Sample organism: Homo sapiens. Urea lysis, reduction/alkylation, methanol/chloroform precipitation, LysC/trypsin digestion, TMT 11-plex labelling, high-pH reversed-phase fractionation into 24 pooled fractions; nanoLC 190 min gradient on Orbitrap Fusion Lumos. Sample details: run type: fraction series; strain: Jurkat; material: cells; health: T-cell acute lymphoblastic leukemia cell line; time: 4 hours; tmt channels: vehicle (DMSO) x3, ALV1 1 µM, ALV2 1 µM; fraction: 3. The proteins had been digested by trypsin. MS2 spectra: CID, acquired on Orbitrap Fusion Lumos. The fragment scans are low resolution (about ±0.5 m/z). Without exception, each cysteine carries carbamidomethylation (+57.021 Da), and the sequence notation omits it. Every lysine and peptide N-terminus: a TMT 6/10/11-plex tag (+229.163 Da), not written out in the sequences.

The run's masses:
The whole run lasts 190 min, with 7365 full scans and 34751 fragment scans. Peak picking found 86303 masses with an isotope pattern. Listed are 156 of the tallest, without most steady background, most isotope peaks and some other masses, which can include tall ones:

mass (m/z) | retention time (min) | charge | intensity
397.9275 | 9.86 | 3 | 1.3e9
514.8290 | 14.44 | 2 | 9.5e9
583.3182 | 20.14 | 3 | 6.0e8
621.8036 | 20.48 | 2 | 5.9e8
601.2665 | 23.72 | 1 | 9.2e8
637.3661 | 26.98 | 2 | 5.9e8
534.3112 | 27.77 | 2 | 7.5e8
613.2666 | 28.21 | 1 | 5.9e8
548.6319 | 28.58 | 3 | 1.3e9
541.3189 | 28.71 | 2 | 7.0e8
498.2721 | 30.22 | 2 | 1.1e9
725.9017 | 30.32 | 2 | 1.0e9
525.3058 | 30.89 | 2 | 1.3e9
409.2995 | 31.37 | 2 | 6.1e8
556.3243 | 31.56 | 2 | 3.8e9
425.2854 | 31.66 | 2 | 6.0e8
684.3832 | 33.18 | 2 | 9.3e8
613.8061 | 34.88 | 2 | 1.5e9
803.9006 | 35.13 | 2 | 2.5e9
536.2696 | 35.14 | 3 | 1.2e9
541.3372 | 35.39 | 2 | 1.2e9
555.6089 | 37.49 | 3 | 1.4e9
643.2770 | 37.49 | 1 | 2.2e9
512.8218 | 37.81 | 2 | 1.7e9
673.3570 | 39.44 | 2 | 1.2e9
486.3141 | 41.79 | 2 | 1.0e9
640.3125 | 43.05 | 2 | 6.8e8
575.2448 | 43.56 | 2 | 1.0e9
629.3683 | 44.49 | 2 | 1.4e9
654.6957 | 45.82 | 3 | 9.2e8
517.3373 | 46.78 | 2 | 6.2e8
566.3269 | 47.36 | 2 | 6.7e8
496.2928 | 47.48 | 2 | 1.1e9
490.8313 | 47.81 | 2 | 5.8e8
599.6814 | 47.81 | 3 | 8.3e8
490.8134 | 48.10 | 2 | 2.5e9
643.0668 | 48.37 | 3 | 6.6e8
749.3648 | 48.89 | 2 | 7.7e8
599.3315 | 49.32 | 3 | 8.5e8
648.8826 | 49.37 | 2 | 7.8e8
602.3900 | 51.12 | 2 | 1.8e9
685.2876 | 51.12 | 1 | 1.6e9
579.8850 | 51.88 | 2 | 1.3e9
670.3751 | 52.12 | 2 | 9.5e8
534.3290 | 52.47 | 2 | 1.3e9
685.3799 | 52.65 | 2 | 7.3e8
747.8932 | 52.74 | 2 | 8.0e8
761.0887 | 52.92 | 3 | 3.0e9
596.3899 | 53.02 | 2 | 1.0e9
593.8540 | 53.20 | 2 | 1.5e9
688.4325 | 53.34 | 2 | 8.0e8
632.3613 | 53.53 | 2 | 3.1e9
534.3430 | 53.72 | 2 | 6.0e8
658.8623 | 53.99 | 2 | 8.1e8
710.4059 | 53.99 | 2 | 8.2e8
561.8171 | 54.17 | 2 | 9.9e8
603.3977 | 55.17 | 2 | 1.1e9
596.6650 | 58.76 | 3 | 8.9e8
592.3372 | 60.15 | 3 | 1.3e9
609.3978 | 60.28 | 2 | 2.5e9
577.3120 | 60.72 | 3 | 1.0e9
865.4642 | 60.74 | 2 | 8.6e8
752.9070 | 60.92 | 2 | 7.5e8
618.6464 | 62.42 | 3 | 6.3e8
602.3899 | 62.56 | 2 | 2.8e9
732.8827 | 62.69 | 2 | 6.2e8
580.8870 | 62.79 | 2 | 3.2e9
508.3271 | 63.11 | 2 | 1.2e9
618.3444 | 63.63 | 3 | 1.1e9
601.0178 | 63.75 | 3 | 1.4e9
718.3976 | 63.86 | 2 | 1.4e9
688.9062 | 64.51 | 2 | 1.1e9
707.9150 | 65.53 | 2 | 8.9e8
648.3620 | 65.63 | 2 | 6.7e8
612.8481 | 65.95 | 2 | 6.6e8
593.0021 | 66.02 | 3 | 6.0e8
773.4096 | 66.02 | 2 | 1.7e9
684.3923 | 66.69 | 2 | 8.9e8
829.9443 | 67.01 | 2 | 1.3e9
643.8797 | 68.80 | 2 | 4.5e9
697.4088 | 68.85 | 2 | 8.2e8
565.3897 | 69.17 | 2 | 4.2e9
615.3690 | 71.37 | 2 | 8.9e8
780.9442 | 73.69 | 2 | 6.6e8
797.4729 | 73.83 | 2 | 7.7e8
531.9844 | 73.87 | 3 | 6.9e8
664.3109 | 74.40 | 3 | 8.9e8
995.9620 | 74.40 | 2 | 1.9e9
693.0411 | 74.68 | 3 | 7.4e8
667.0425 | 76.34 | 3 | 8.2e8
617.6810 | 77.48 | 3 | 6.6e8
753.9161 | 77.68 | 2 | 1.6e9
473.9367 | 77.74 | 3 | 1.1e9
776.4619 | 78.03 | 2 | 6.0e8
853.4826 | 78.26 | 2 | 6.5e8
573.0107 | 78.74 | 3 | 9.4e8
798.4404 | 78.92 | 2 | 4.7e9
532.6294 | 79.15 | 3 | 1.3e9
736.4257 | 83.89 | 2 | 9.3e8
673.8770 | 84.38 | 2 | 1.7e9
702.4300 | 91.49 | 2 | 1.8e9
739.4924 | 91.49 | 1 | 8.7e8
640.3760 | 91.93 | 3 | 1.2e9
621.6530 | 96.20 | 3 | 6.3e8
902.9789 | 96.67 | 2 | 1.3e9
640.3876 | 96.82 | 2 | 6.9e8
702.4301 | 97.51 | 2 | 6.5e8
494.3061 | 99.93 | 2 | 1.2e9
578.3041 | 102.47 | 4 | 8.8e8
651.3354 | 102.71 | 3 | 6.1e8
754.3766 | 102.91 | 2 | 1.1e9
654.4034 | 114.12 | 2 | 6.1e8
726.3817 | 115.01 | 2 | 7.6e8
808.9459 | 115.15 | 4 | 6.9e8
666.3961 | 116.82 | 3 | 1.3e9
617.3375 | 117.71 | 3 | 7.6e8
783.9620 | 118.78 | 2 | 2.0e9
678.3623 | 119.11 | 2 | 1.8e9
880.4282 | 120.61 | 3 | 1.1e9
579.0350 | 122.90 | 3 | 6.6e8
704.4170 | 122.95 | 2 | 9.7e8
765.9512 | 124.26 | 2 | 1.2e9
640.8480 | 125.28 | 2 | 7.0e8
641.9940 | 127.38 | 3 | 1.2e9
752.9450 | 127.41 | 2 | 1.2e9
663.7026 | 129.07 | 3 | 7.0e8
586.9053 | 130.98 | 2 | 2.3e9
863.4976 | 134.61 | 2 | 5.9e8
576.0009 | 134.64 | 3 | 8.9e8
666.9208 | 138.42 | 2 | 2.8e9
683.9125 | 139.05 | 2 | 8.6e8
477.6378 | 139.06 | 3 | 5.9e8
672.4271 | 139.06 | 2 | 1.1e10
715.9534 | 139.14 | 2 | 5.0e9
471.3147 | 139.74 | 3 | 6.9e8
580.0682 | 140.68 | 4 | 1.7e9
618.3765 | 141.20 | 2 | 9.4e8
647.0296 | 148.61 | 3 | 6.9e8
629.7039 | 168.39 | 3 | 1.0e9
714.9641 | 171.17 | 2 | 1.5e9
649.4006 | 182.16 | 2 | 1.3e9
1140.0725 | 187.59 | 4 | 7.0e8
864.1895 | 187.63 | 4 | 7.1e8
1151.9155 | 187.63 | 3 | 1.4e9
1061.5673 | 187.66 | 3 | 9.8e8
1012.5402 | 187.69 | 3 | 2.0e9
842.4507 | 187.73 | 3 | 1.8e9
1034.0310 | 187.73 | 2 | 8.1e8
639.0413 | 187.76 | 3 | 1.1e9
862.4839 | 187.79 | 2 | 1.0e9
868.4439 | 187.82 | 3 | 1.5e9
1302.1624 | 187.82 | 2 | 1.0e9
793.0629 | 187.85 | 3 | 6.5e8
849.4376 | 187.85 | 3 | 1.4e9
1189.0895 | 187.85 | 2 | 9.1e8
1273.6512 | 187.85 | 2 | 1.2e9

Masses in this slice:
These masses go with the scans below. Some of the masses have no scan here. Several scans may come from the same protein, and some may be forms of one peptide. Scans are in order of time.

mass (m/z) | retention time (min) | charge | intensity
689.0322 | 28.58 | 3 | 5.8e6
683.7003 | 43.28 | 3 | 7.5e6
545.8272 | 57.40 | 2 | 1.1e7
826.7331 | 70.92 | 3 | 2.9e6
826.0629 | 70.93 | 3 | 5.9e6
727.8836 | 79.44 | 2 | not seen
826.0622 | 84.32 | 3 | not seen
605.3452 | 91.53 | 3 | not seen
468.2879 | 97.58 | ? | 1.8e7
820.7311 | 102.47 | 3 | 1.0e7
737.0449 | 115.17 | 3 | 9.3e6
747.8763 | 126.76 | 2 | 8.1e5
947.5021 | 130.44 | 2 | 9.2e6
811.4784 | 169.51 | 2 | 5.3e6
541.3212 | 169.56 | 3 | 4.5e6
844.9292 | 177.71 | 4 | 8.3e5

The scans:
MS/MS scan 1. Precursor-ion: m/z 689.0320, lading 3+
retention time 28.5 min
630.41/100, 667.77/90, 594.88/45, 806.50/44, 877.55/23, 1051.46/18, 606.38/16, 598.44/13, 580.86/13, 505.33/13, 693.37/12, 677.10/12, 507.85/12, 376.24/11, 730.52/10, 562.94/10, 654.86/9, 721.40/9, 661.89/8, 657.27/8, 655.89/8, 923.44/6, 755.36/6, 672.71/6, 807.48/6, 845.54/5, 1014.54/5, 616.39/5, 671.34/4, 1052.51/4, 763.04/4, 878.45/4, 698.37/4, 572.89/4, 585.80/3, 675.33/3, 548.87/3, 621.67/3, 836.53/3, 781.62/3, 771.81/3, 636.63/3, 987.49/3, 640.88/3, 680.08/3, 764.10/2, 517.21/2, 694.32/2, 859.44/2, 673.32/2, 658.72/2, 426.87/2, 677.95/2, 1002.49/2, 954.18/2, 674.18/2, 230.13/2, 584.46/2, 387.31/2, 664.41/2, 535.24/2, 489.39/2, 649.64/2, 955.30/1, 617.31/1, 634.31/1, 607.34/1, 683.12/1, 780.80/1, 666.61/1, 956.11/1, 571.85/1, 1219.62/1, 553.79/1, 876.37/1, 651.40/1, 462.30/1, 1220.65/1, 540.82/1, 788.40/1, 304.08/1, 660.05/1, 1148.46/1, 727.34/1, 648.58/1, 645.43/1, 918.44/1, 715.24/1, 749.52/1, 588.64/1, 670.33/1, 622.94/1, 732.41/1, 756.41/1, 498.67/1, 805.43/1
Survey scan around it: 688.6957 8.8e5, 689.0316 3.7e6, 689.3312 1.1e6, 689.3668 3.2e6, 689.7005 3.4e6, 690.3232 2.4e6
Leading candidate: SM[+15.9949]AYGPAQHAISTEK (prob. 0.99)
From: 14 kDa phosphohistidine phosphatase (PHPT1, Q9NRX4)
Ion assignments: 376.24 = y_1, 505.33 = y_2, 507.85 = y_7^2+, 562.94 = y_8-H2O^2+, 585.80 = b_9-H2O^2+, 594.88 = b_9^2+, 598.44 = y_9-H2O^2+, 606.38 = y_3, 607.34 = y_3 isotope, 630.41 = b_10^2+, 693.37 = y_4, 694.32 = y_4 isotope, 698.37 = b_4, 721.40 = b_12-H2O^2+, 730.52 = b_12^2+, 755.36 = b_5, 756.41 = b_5 isotope, 806.50 = y_5, 807.48 = y_5 isotope, 836.53 = b_14-H2O^2+, 845.54 = b_14^2+, 859.44 = y_6-H2O, 877.55 = y_6, 878.45 = y_6 isotope, 923.44 = b_7, 1014.54 = y_7, 1051.46 = b_8, 1052.51 = b_8 isotope

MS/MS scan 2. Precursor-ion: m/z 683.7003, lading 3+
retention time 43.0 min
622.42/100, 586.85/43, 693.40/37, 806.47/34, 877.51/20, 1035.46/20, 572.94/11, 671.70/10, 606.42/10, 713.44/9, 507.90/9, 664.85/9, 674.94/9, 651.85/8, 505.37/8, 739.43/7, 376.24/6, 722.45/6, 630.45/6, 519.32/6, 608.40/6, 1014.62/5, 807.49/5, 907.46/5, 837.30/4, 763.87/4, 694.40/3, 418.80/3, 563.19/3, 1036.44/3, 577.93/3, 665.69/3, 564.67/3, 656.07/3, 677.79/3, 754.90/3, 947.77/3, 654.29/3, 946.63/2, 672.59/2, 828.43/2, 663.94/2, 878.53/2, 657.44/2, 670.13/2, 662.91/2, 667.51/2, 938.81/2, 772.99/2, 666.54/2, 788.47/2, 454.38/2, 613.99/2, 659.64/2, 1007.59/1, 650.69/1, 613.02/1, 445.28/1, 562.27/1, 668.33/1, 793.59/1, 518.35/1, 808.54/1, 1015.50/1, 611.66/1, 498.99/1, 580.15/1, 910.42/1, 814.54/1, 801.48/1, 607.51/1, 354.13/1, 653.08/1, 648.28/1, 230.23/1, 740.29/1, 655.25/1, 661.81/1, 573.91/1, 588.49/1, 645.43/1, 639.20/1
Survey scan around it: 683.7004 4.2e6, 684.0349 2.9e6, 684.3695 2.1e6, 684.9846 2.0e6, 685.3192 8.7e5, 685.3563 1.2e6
Relative to scan 1, this peptide measures about 16.00 Da lighter. Recurring here: that scan's y_1, y_2, y_3, y_4, y_5, y_6, y_7 and y_7^2+. Shifted by that mass, divided by the ion's charge: that scan's b_5 to 739.43, b_7 to 907.46, b_8 to 1035.46, b_9^2+ to 586.85, b_10^2+ to 622.42.
Leading candidate: SMAYGPAQHAISTEK (prob. 0.99)
From: 14 kDa phosphohistidine phosphatase (PHPT1, Q9NRX4)
Ion assignments: 376.24 = y_1, 505.37 = y_2, 507.90 = y_7^2+, 519.32 = b_3, 586.85 = b_9^2+, 606.42 = y_3, 607.51 = y_3 isotope, 622.42 = b_10^2+, 656.07 = y_10^2+, 693.40 = y_4, 694.40 = y_4 isotope, 713.44 = b_12-H2O^2+, 722.45 = b_12^2+, 739.43 = b_5, 740.29 = b_5 isotope, 806.47 = y_5, 807.49 = y_5 isotope, 828.43 = b_14-H2O^2+, 877.51 = y_6, 878.53 = y_6 isotope, 907.46 = b_7, 1014.62 = y_7, 1015.50 = y_7 isotope, 1035.46 = b_8, 1036.44 = b_8 isotope

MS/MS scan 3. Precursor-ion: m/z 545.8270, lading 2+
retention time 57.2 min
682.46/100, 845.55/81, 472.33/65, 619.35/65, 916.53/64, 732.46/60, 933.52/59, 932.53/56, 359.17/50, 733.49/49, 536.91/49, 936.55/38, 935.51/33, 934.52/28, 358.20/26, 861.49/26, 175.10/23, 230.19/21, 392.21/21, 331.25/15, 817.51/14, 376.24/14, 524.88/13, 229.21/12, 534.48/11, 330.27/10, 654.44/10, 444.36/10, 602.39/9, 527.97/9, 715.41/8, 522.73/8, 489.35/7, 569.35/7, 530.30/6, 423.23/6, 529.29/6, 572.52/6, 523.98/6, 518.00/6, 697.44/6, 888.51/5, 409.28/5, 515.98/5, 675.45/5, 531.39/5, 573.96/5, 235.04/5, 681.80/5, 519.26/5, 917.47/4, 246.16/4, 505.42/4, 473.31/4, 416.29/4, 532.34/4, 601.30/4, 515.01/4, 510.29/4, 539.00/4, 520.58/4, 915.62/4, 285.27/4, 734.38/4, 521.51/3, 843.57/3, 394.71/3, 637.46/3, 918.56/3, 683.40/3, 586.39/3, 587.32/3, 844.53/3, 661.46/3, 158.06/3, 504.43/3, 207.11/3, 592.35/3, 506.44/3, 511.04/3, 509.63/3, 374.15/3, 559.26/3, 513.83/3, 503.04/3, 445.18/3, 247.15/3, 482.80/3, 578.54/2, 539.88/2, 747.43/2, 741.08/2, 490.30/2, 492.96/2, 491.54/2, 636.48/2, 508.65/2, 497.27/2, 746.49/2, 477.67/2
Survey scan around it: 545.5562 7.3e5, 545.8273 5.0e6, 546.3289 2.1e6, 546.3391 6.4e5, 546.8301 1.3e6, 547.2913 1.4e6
Leading candidate: ELPLYAR (prob. 0.99)
From: Long-chain fatty acid transport protein 4 (SLC27A4, Q6P1M0)
Ion assignments: 158.06 = y_1-NH3, 175.10 = y_1, 229.21 = y_2-NH3, 246.16 = y_2, 331.25 = a_1, 359.17 = b_1, 392.21 = y_3-NH3, 409.28 = y_3, 444.36 = a_2, 472.33 = b_2, 473.31 = b_2 isotope, 536.91 = parent-H2O^2+, 569.35 = b_3, 602.39 = y_5-NH3, 619.35 = y_5, 654.44 = a_4, 682.46 = b_4, 683.40 = b_4 isotope, 715.41 = y_6-NH3, 732.46 = y_6, 817.51 = a_5, 845.55 = b_5, 916.53 = b_6, 917.47 = b_6 isotope

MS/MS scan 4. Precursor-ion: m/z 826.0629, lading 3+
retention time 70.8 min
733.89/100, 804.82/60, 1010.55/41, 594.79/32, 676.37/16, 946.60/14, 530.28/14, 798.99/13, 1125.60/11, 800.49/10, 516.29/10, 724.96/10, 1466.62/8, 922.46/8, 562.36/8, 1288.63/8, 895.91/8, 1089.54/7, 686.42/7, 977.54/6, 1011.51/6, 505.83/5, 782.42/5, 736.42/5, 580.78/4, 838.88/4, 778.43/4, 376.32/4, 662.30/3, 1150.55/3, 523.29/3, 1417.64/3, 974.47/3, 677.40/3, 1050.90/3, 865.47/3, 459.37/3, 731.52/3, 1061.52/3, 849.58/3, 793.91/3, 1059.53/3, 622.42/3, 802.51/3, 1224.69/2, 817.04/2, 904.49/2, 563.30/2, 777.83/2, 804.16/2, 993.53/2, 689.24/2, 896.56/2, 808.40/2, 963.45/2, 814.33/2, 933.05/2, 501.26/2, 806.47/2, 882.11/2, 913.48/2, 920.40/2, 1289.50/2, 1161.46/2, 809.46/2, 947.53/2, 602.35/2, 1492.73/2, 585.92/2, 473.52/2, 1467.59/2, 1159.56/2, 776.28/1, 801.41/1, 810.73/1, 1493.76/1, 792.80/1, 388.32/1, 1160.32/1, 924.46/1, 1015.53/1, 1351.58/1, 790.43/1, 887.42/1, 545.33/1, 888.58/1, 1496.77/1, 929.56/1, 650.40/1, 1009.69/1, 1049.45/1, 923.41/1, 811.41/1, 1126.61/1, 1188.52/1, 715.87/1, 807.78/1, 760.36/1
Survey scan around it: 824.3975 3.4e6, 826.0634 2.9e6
Leading candidate: AMMSQSGHEYDPINYM[+15.9949]K (prob. 0.99)
From: E3 ubiquitin-protein ligase RBBP6 (RBBP6, Q7Z6E9)
Ion assignments: 376.32 = y_1, 505.83 = y_6^2+, 523.29 = y_2, 530.28 = b_8^2+, 594.79 = b_9^2+, 676.37 = b_10^2+, 686.42 = y_3, 724.96 = b_11-H2O^2+, 733.89 = b_11^2+, 777.83 = y_10^2+, 778.43 = b_5, 800.49 = y_4, 801.41 = y_4 isotope, 838.88 = b_13^2+, 865.47 = b_6, 895.91 = b_14^2+, 904.49 = b_7-H2O, 922.46 = b_7, 923.41 = b_7 isotope, 977.54 = b_15^2+, 993.53 = y_6-NH3, 1010.55 = y_6, 1011.51 = y_6 isotope, 1050.90 = b_16^2+, 1059.53 = b_8, 1125.60 = y_7, 1126.61 = y_7 isotope, 1288.63 = y_8, 1289.50 = y_8 isotope, 1417.64 = y_9, 1466.62 = b_11, 1467.59 = b_11 isotope

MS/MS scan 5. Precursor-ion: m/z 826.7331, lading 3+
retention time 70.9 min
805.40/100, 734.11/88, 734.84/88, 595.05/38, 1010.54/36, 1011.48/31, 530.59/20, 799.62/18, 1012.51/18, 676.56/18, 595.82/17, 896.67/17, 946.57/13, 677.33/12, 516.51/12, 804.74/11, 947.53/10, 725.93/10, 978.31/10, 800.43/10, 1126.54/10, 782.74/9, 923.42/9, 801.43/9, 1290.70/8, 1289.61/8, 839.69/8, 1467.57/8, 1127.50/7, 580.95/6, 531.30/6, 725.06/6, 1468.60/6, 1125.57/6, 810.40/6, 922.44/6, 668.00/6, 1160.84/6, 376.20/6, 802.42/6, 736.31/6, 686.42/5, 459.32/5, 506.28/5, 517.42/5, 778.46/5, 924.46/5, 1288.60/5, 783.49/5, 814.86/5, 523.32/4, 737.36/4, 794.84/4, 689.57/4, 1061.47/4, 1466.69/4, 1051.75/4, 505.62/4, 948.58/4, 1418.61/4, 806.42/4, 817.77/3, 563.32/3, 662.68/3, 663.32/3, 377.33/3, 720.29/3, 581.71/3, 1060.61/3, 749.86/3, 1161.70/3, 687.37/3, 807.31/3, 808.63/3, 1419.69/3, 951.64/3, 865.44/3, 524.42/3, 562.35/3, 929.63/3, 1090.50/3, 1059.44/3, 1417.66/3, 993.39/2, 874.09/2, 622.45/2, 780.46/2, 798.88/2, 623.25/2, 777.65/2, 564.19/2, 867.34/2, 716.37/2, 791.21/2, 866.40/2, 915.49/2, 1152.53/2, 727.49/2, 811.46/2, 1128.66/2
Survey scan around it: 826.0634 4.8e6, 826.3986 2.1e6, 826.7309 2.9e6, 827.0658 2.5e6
Leading candidate: AMMSQSGHEYDPINYM[+15.9949]K at M+2 (prob. 0.98)
From: E3 ubiquitin-protein ligase RBBP6 (RBBP6, Q7Z6E9)
Ion assignments: 376.20 = y_1, 523.32 = y_2, 530.59 = b_8^2+, 595.05 = b_9^2+, 676.56 = b_10^2+, 686.42 = y_3, 687.37 = y_3 isotope, 734.11 = b_11^2+, 778.46 = b_5, 782.74 = b_12^2+, 865.44 = b_6, 922.44 = b_7, 1010.54 = y_6, 1059.44 = b_8, 1125.57 = y_7, 1288.60 = y_8, 1417.66 = y_9, 1466.69 = b_11

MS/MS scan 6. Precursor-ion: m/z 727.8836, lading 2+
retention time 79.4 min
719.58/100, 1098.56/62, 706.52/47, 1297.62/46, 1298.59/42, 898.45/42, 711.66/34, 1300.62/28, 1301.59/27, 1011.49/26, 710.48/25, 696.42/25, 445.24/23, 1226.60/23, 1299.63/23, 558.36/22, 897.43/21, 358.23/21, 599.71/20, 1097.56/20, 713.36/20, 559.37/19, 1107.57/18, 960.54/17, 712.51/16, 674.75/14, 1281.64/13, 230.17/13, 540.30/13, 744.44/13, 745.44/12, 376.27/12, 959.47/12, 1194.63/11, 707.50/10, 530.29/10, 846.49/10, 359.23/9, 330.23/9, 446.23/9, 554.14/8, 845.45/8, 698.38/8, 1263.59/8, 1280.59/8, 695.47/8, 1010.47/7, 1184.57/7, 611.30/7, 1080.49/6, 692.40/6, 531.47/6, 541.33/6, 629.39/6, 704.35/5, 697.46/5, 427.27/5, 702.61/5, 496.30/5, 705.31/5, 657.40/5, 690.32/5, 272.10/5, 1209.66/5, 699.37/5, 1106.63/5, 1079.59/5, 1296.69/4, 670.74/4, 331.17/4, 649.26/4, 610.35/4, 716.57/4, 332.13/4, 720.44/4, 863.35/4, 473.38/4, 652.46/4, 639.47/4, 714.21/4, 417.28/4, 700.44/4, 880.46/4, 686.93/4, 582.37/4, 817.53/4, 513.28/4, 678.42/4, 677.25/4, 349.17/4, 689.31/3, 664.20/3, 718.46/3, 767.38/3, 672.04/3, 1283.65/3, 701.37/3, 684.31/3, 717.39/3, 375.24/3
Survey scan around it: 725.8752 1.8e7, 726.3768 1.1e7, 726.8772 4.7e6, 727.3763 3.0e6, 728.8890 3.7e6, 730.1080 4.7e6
Leading candidate: QSIWTNFSSR (prob. 0.99)
From: Long-chain fatty acid transport protein 4 (SLC27A4, Q6P1M0)
Ion assignments: 330.23 = a_1, 349.17 = y_3, 358.23 = b_1, 417.28 = a_2, 427.27 = b_2-H2O, 445.24 = b_2, 446.23 = b_2 isotope, 496.30 = y_4, 530.29 = a_3, 540.30 = b_3-H2O, 558.36 = b_3, 610.35 = y_5, 744.44 = b_4, 817.53 = a_5, 845.45 = b_5, 880.46 = y_7-NH3, 897.43 = y_7, 959.47 = b_6, 1010.47 = y_8, 1079.59 = y_9-H2O, 1080.49 = y_9-NH3, 1097.56 = y_9, 1106.63 = b_7, 1263.59 = b_9-NH3, 1280.59 = b_9

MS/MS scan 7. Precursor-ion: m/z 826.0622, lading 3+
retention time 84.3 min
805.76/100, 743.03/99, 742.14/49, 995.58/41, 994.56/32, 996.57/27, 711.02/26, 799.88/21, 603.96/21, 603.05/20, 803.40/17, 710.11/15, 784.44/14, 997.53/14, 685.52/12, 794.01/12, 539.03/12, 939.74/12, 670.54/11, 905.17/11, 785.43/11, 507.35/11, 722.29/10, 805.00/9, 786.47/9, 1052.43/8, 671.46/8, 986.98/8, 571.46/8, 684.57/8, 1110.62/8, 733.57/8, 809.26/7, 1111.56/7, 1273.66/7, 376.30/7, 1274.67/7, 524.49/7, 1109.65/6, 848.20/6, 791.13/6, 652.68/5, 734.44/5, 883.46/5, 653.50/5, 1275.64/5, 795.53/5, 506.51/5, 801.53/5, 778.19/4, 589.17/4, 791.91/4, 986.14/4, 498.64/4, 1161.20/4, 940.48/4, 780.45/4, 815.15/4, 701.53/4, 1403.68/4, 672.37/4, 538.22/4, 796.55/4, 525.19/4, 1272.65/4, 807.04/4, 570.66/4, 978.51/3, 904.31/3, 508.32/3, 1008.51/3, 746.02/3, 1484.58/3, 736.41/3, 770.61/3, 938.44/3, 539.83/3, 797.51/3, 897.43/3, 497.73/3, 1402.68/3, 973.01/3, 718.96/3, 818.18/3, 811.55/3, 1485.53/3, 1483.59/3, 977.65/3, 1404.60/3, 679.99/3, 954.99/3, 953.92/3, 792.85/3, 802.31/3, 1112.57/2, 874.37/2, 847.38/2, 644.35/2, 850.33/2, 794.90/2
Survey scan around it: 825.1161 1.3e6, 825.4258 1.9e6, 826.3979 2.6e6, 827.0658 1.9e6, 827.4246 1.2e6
Leading candidate: AMM[+15.9949]SQSGHEYDPINYMK (prob. 0.55); else AM[+15.9949]MSQSGHEYDPINYMK (prob. 0.45)
From: E3 ubiquitin-protein ligase RBBP6 (RBBP6, Q7Z6E9)
Ion assignments (top candidate): 376.30 = y_1, 507.35 = y_2, 508.32 = y_2 isotope, 538.22 = b_8^2+, 603.05 = b_9^2+, 670.54 = y_3, 701.53 = y_9^2+, 742.14 = b_11^2+, 784.44 = y_4, 938.44 = b_7, 994.56 = y_6, 1109.65 = y_7, 1272.65 = y_8

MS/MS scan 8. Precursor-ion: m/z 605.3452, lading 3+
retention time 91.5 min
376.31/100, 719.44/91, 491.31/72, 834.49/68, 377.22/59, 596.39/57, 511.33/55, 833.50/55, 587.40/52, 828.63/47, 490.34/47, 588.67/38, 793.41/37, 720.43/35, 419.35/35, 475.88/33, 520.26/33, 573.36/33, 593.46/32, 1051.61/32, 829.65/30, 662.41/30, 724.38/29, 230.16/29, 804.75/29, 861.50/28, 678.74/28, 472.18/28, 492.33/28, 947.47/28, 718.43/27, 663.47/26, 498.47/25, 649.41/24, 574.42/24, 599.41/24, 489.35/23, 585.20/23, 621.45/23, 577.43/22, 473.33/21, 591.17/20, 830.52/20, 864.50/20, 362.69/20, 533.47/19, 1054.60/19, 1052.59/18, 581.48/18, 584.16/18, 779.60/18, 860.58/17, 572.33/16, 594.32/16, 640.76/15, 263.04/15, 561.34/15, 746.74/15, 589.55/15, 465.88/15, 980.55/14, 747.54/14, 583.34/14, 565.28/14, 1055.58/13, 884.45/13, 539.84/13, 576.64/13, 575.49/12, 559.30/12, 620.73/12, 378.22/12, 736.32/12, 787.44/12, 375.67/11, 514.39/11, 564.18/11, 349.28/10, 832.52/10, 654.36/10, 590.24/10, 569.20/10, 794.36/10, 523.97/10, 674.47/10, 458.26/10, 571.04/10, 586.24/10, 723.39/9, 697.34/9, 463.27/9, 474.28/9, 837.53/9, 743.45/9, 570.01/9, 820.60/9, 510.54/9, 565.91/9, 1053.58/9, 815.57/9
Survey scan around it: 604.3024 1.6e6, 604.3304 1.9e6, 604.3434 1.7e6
Leading candidate: LEDHLLAGSCLK (prob. 0.99)
From: Probable helicase senataxin (SETX, Q7Z333)
Ion assignments: 376.31 = y_1, 419.35 = b_5^2+, 472.18 = b_2, 475.88 = b_6^2+, 489.35 = y_2 or y_7^2+, 491.31 = y_11^3+, 511.33 = b_7^2+, 539.84 = b_8^2+, 559.30 = a_3, 583.34 = b_9^2+, 587.40 = b_3, 649.41 = y_3, 724.38 = b_4, 736.32 = y_4 or y_11^2+, 793.41 = y_5, 794.36 = y_5 isotope, 837.53 = b_5, 864.50 = y_6

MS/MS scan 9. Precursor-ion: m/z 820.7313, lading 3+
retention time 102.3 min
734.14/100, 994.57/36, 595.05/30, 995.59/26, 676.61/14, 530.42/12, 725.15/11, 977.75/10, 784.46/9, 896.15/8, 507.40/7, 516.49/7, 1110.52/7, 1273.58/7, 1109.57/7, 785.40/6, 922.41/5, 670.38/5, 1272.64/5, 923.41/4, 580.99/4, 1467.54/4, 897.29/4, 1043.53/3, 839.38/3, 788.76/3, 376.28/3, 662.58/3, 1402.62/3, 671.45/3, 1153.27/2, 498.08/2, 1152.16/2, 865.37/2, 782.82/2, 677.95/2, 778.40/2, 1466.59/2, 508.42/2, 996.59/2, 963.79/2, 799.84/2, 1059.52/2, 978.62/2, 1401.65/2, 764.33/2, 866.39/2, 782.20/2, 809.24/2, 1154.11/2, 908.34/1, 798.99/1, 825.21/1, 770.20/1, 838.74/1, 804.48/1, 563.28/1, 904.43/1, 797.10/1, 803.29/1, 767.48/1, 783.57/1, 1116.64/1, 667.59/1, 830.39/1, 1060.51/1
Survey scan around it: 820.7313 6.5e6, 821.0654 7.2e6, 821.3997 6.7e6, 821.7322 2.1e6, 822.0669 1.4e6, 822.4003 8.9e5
Compared with scan 4, this peptide measures about 15.99 Da lighter. Recurring here: that scan's b_8^2+, b_9^2+, b_10^2+, b_11, b_11^2+, b_14^2+, b_15^2+ and y_1. Shifted by that mass: scan 4's y_2 to 507.40, y_3 to 670.38, y_4 to 784.46, y_6 to 994.57, y_7 to 1109.57.
Leading candidate: AMMSQSGHEYDPINYMK (prob. 0.99)
From: E3 ubiquitin-protein ligase RBBP6 (RBBP6, Q7Z6E9)
Ion assignments: 376.28 = y_1, 507.40 = y_2, 508.42 = y_2 isotope, 530.42 = b_8^2+, 595.05 = b_9^2+, 670.38 = y_3, 671.45 = y_3 isotope, 676.61 = b_10^2+, 725.15 = b_11-H2O^2+ or b_11-NH3^2+, 734.14 = b_11^2+, 782.82 = b_12^2+, 784.46 = y_4, 785.40 = y_4 isotope, 839.38 = b_13^2+, 865.37 = b_6, 896.15 = b_14^2+, 922.41 = b_7, 977.75 = b_15^2+, 994.57 = y_6, 995.59 = y_6 isotope, 1059.52 = b_8, 1060.51 = b_8 isotope, 1109.57 = y_7, 1272.64 = y_8, 1401.65 = y_9, 1466.59 = b_11

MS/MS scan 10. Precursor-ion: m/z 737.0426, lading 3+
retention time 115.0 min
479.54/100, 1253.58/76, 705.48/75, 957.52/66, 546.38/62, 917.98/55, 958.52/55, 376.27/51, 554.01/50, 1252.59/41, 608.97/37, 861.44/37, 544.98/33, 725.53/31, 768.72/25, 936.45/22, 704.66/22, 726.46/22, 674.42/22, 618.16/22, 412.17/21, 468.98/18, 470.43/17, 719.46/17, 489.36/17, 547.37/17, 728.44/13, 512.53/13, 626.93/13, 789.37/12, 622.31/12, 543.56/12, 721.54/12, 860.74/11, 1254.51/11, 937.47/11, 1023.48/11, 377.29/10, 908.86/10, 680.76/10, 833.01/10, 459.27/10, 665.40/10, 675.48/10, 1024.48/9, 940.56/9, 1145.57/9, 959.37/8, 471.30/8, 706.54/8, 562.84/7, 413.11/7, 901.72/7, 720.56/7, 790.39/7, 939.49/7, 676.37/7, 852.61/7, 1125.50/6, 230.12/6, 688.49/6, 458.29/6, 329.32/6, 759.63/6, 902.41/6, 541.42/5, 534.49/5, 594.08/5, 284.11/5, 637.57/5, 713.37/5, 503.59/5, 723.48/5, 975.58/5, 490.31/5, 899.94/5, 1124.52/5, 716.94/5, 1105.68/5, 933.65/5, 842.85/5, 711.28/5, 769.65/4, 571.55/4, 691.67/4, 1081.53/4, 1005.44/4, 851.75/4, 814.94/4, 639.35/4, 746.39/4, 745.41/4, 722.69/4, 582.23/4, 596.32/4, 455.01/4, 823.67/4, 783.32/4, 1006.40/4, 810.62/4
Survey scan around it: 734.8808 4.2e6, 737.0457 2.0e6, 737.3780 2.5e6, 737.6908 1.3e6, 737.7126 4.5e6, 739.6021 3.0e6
Leading candidate: EWEDFSTQPDAQGLK (prob. 0.99)
From: Protein angel homolog 1 (ANGEL1, Q9UNK9)
Ion assignments: 376.27 = y_1, 377.29 = y_1 isotope, 470.43 = y_7-H2O^2+, 479.54 = y_7^2+, 489.36 = y_2, 490.31 = y_2 isotope, 543.56 = y_8^2+, 546.38 = y_3, 547.37 = y_3 isotope, 554.01 = b_7-H2O^2+, 562.84 = b_7^2+, 594.08 = y_9^2+, 626.93 = b_8^2+, 637.57 = y_10^2+, 674.42 = y_4, 728.44 = y_5-NH3, 745.41 = y_5, 768.72 = y_12^2+ or b_11^2+, 789.37 = b_4, 790.39 = b_4 isotope, 833.01 = y_13^2+, 936.45 = b_5, 937.47 = b_5 isotope, 940.56 = y_7-NH3, 957.52 = y_7, 1005.44 = b_6-H2O, 1023.48 = b_6, 1124.52 = b_7, 1252.59 = b_8

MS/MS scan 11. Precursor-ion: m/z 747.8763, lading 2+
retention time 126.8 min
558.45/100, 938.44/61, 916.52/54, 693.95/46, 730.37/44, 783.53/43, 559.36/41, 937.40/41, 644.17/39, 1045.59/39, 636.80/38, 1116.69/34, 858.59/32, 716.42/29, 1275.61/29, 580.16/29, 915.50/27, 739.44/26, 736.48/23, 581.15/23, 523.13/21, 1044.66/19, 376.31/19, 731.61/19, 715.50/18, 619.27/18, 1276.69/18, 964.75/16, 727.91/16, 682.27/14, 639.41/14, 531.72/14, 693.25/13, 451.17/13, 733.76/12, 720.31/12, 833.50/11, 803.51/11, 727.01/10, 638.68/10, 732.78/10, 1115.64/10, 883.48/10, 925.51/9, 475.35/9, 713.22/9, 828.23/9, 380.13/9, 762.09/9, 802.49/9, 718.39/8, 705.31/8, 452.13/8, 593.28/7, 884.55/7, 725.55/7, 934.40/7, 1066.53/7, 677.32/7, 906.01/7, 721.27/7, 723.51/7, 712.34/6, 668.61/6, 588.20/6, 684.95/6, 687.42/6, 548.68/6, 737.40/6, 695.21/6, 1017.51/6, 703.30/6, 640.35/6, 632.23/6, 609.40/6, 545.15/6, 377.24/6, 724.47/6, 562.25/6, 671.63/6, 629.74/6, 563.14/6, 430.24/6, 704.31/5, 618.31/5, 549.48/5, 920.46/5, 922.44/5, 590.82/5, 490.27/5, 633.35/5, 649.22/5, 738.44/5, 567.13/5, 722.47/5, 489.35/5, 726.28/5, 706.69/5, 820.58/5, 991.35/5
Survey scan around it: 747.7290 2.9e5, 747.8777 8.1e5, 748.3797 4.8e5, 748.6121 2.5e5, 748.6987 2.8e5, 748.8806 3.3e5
Leading candidate: SLQPFLEACSN (prob. 0.99)
From: Coiled-coil domain-containing protein 138 (CCDC138, Q96M89)
Ion assignments: 380.13 = y_3, 430.24 = b_2, 451.17 = y_4, 558.45 = b_3, 559.36 = b_3 isotope, 562.25 = y_5-H2O, 580.16 = y_5, 693.25 = y_6, 802.49 = b_5, 915.50 = b_6, 920.46 = y_8-NH3, 937.40 = y_8, 1044.66 = b_7, 1115.64 = b_8, 1275.61 = b_9, 1276.69 = b_9 isotope

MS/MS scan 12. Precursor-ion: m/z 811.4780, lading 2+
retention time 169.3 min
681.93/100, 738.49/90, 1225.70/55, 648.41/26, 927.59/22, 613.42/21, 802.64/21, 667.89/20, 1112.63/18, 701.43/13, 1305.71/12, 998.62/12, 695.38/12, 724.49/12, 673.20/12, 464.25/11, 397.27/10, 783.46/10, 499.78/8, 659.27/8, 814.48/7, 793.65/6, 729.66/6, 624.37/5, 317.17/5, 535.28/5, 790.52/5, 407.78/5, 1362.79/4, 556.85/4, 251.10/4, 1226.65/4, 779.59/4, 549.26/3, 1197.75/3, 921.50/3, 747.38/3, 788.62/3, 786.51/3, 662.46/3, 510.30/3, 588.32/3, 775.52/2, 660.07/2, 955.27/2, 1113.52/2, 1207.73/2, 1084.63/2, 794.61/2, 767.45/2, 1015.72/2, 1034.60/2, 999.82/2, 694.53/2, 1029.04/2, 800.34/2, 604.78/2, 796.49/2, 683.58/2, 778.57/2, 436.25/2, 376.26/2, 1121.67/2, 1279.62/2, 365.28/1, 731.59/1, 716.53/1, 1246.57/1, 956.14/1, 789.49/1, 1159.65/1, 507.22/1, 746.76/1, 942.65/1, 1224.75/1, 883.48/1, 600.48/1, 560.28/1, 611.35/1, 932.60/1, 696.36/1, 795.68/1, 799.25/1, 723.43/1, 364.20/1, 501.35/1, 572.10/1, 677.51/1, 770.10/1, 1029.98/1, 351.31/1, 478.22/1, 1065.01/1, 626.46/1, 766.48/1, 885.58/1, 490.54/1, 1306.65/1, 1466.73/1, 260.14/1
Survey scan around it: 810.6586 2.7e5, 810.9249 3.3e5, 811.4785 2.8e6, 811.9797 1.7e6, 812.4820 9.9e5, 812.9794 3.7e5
Leading candidate: SPSSLLIANLHLQ (prob. 0.99)
From: Protein FAM91A1 (FAM91A1, Q658Y4)
Ion assignments: 317.17 = b_1, 397.27 = y_3, 510.30 = y_4, 588.32 = b_4, 624.37 = y_5, 681.93 = b_11^2+, 695.38 = y_6, 696.36 = y_6 isotope, 701.43 = b_5, 738.49 = b_12^2+, 786.51 = a_6, 790.52 = y_7-H2O, 802.64 = parent-H2O^2+, 814.48 = b_6, 921.50 = y_8, 927.59 = b_7, 998.62 = b_8, 1112.63 = b_9, 1113.52 = b_9 isotope, 1197.75 = a_10, 1225.70 = b_10, 1226.65 = b_10 isotope, 1305.71 = y_12, 1306.65 = y_12 isotope, 1362.79 = b_11

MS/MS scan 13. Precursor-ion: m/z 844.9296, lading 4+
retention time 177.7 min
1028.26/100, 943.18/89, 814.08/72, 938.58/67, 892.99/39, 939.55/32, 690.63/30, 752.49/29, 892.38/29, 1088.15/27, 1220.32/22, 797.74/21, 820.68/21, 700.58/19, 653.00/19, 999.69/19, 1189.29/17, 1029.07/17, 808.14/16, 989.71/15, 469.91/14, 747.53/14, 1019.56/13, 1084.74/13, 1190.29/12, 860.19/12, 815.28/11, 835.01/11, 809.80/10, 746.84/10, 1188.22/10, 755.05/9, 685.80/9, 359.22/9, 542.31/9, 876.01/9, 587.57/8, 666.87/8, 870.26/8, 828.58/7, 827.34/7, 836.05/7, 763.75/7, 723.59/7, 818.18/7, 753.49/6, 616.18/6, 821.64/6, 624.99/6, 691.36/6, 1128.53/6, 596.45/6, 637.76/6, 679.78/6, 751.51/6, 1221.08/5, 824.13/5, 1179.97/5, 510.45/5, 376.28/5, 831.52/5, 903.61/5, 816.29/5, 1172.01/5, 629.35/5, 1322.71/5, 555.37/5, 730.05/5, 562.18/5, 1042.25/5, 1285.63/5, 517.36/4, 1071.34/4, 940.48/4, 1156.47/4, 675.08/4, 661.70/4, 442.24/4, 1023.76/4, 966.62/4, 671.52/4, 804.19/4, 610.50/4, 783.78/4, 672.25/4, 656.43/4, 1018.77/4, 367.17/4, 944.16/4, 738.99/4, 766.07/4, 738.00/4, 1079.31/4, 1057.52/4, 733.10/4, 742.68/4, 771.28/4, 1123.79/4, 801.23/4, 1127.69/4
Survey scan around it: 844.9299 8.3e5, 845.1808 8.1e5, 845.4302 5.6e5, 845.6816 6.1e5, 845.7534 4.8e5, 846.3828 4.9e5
Leading candidate: LQAPLWPSSLGITDCCQYVTSCHPK (prob. 0.99)
From: Protein angel homolog 1 (ANGEL1, Q9UNK9)
Ion assignments: 359.22 = y_1-NH3, 376.28 = y_1, 469.91 = b_6^2+, 542.31 = b_3, 610.50 = y_3, 685.80 = y_15^3+, 690.63 = b_11^2+, 755.05 = y_10^2+, 797.74 = b_13^2+, 814.08 = y_19^3+, 835.01 = y_11^2+, 876.01 = y_20^3+, 892.38 = y_12^2+, 938.58 = b_6, 939.55 = b_6 isotope, 943.18 = y_13^2+, 999.69 = y_14^2+, 1028.26 = y_15^2+, 1057.52 = y_7, 1084.74 = y_16^2+, 1220.32 = y_19^2+, 1322.71 = b_10

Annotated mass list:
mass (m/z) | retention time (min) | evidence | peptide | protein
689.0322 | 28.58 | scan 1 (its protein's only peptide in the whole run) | SM[+15.9949]AYGPAQHAISTEK | PHPT1 (rests on one peptide)
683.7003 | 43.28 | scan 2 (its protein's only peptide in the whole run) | SMAYGPAQHAISTEK | PHPT1 (rests on one peptide)
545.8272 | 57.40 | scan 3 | ELPLYAR | SLC27A4
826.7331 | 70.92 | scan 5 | AMMSQSGHEYDPINYM[+15.9949]K at M+2 | RBBP6
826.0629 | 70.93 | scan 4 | AMMSQSGHEYDPINYM[+15.9949]K | RBBP6
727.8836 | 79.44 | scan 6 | QSIWTNFSSR | SLC27A4
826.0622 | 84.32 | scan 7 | AMM[+15.9949]SQSGHEYDPINYMK (site uncertain) | RBBP6
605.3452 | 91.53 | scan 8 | LEDHLLAGSCLK | SETX
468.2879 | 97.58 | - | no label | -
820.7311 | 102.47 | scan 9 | AMMSQSGHEYDPINYMK | RBBP6
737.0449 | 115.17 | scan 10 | EWEDFSTQPDAQGLK | ANGEL1
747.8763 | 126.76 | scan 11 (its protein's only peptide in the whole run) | SLQPFLEACSN | CCDC138 (rests on one peptide)
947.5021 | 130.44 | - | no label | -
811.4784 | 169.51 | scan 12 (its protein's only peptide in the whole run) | SPSSLLIANLHLQ | FAM91A1 (rests on one peptide)
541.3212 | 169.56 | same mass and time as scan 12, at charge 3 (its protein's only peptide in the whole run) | SPSSLLIANLHLQ | FAM91A1 (rests on one peptide)
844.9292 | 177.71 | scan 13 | LQAPLWPSSLGITDCCQYVTSCHPK | ANGEL1

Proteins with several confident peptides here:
- Scans 3 and 6: 2 peptides of Long-chain fatty acid transport protein 4 (SLC27A4, Q6P1M0). These scans cover residues 365-374 and 572-578 of its 643 residues.
- Scans 10 and 13: 2 peptides of Protein angel homolog 1 (ANGEL1, Q9UNK9). These scans cover residues 222-236 and 476-500 of its 670 residues.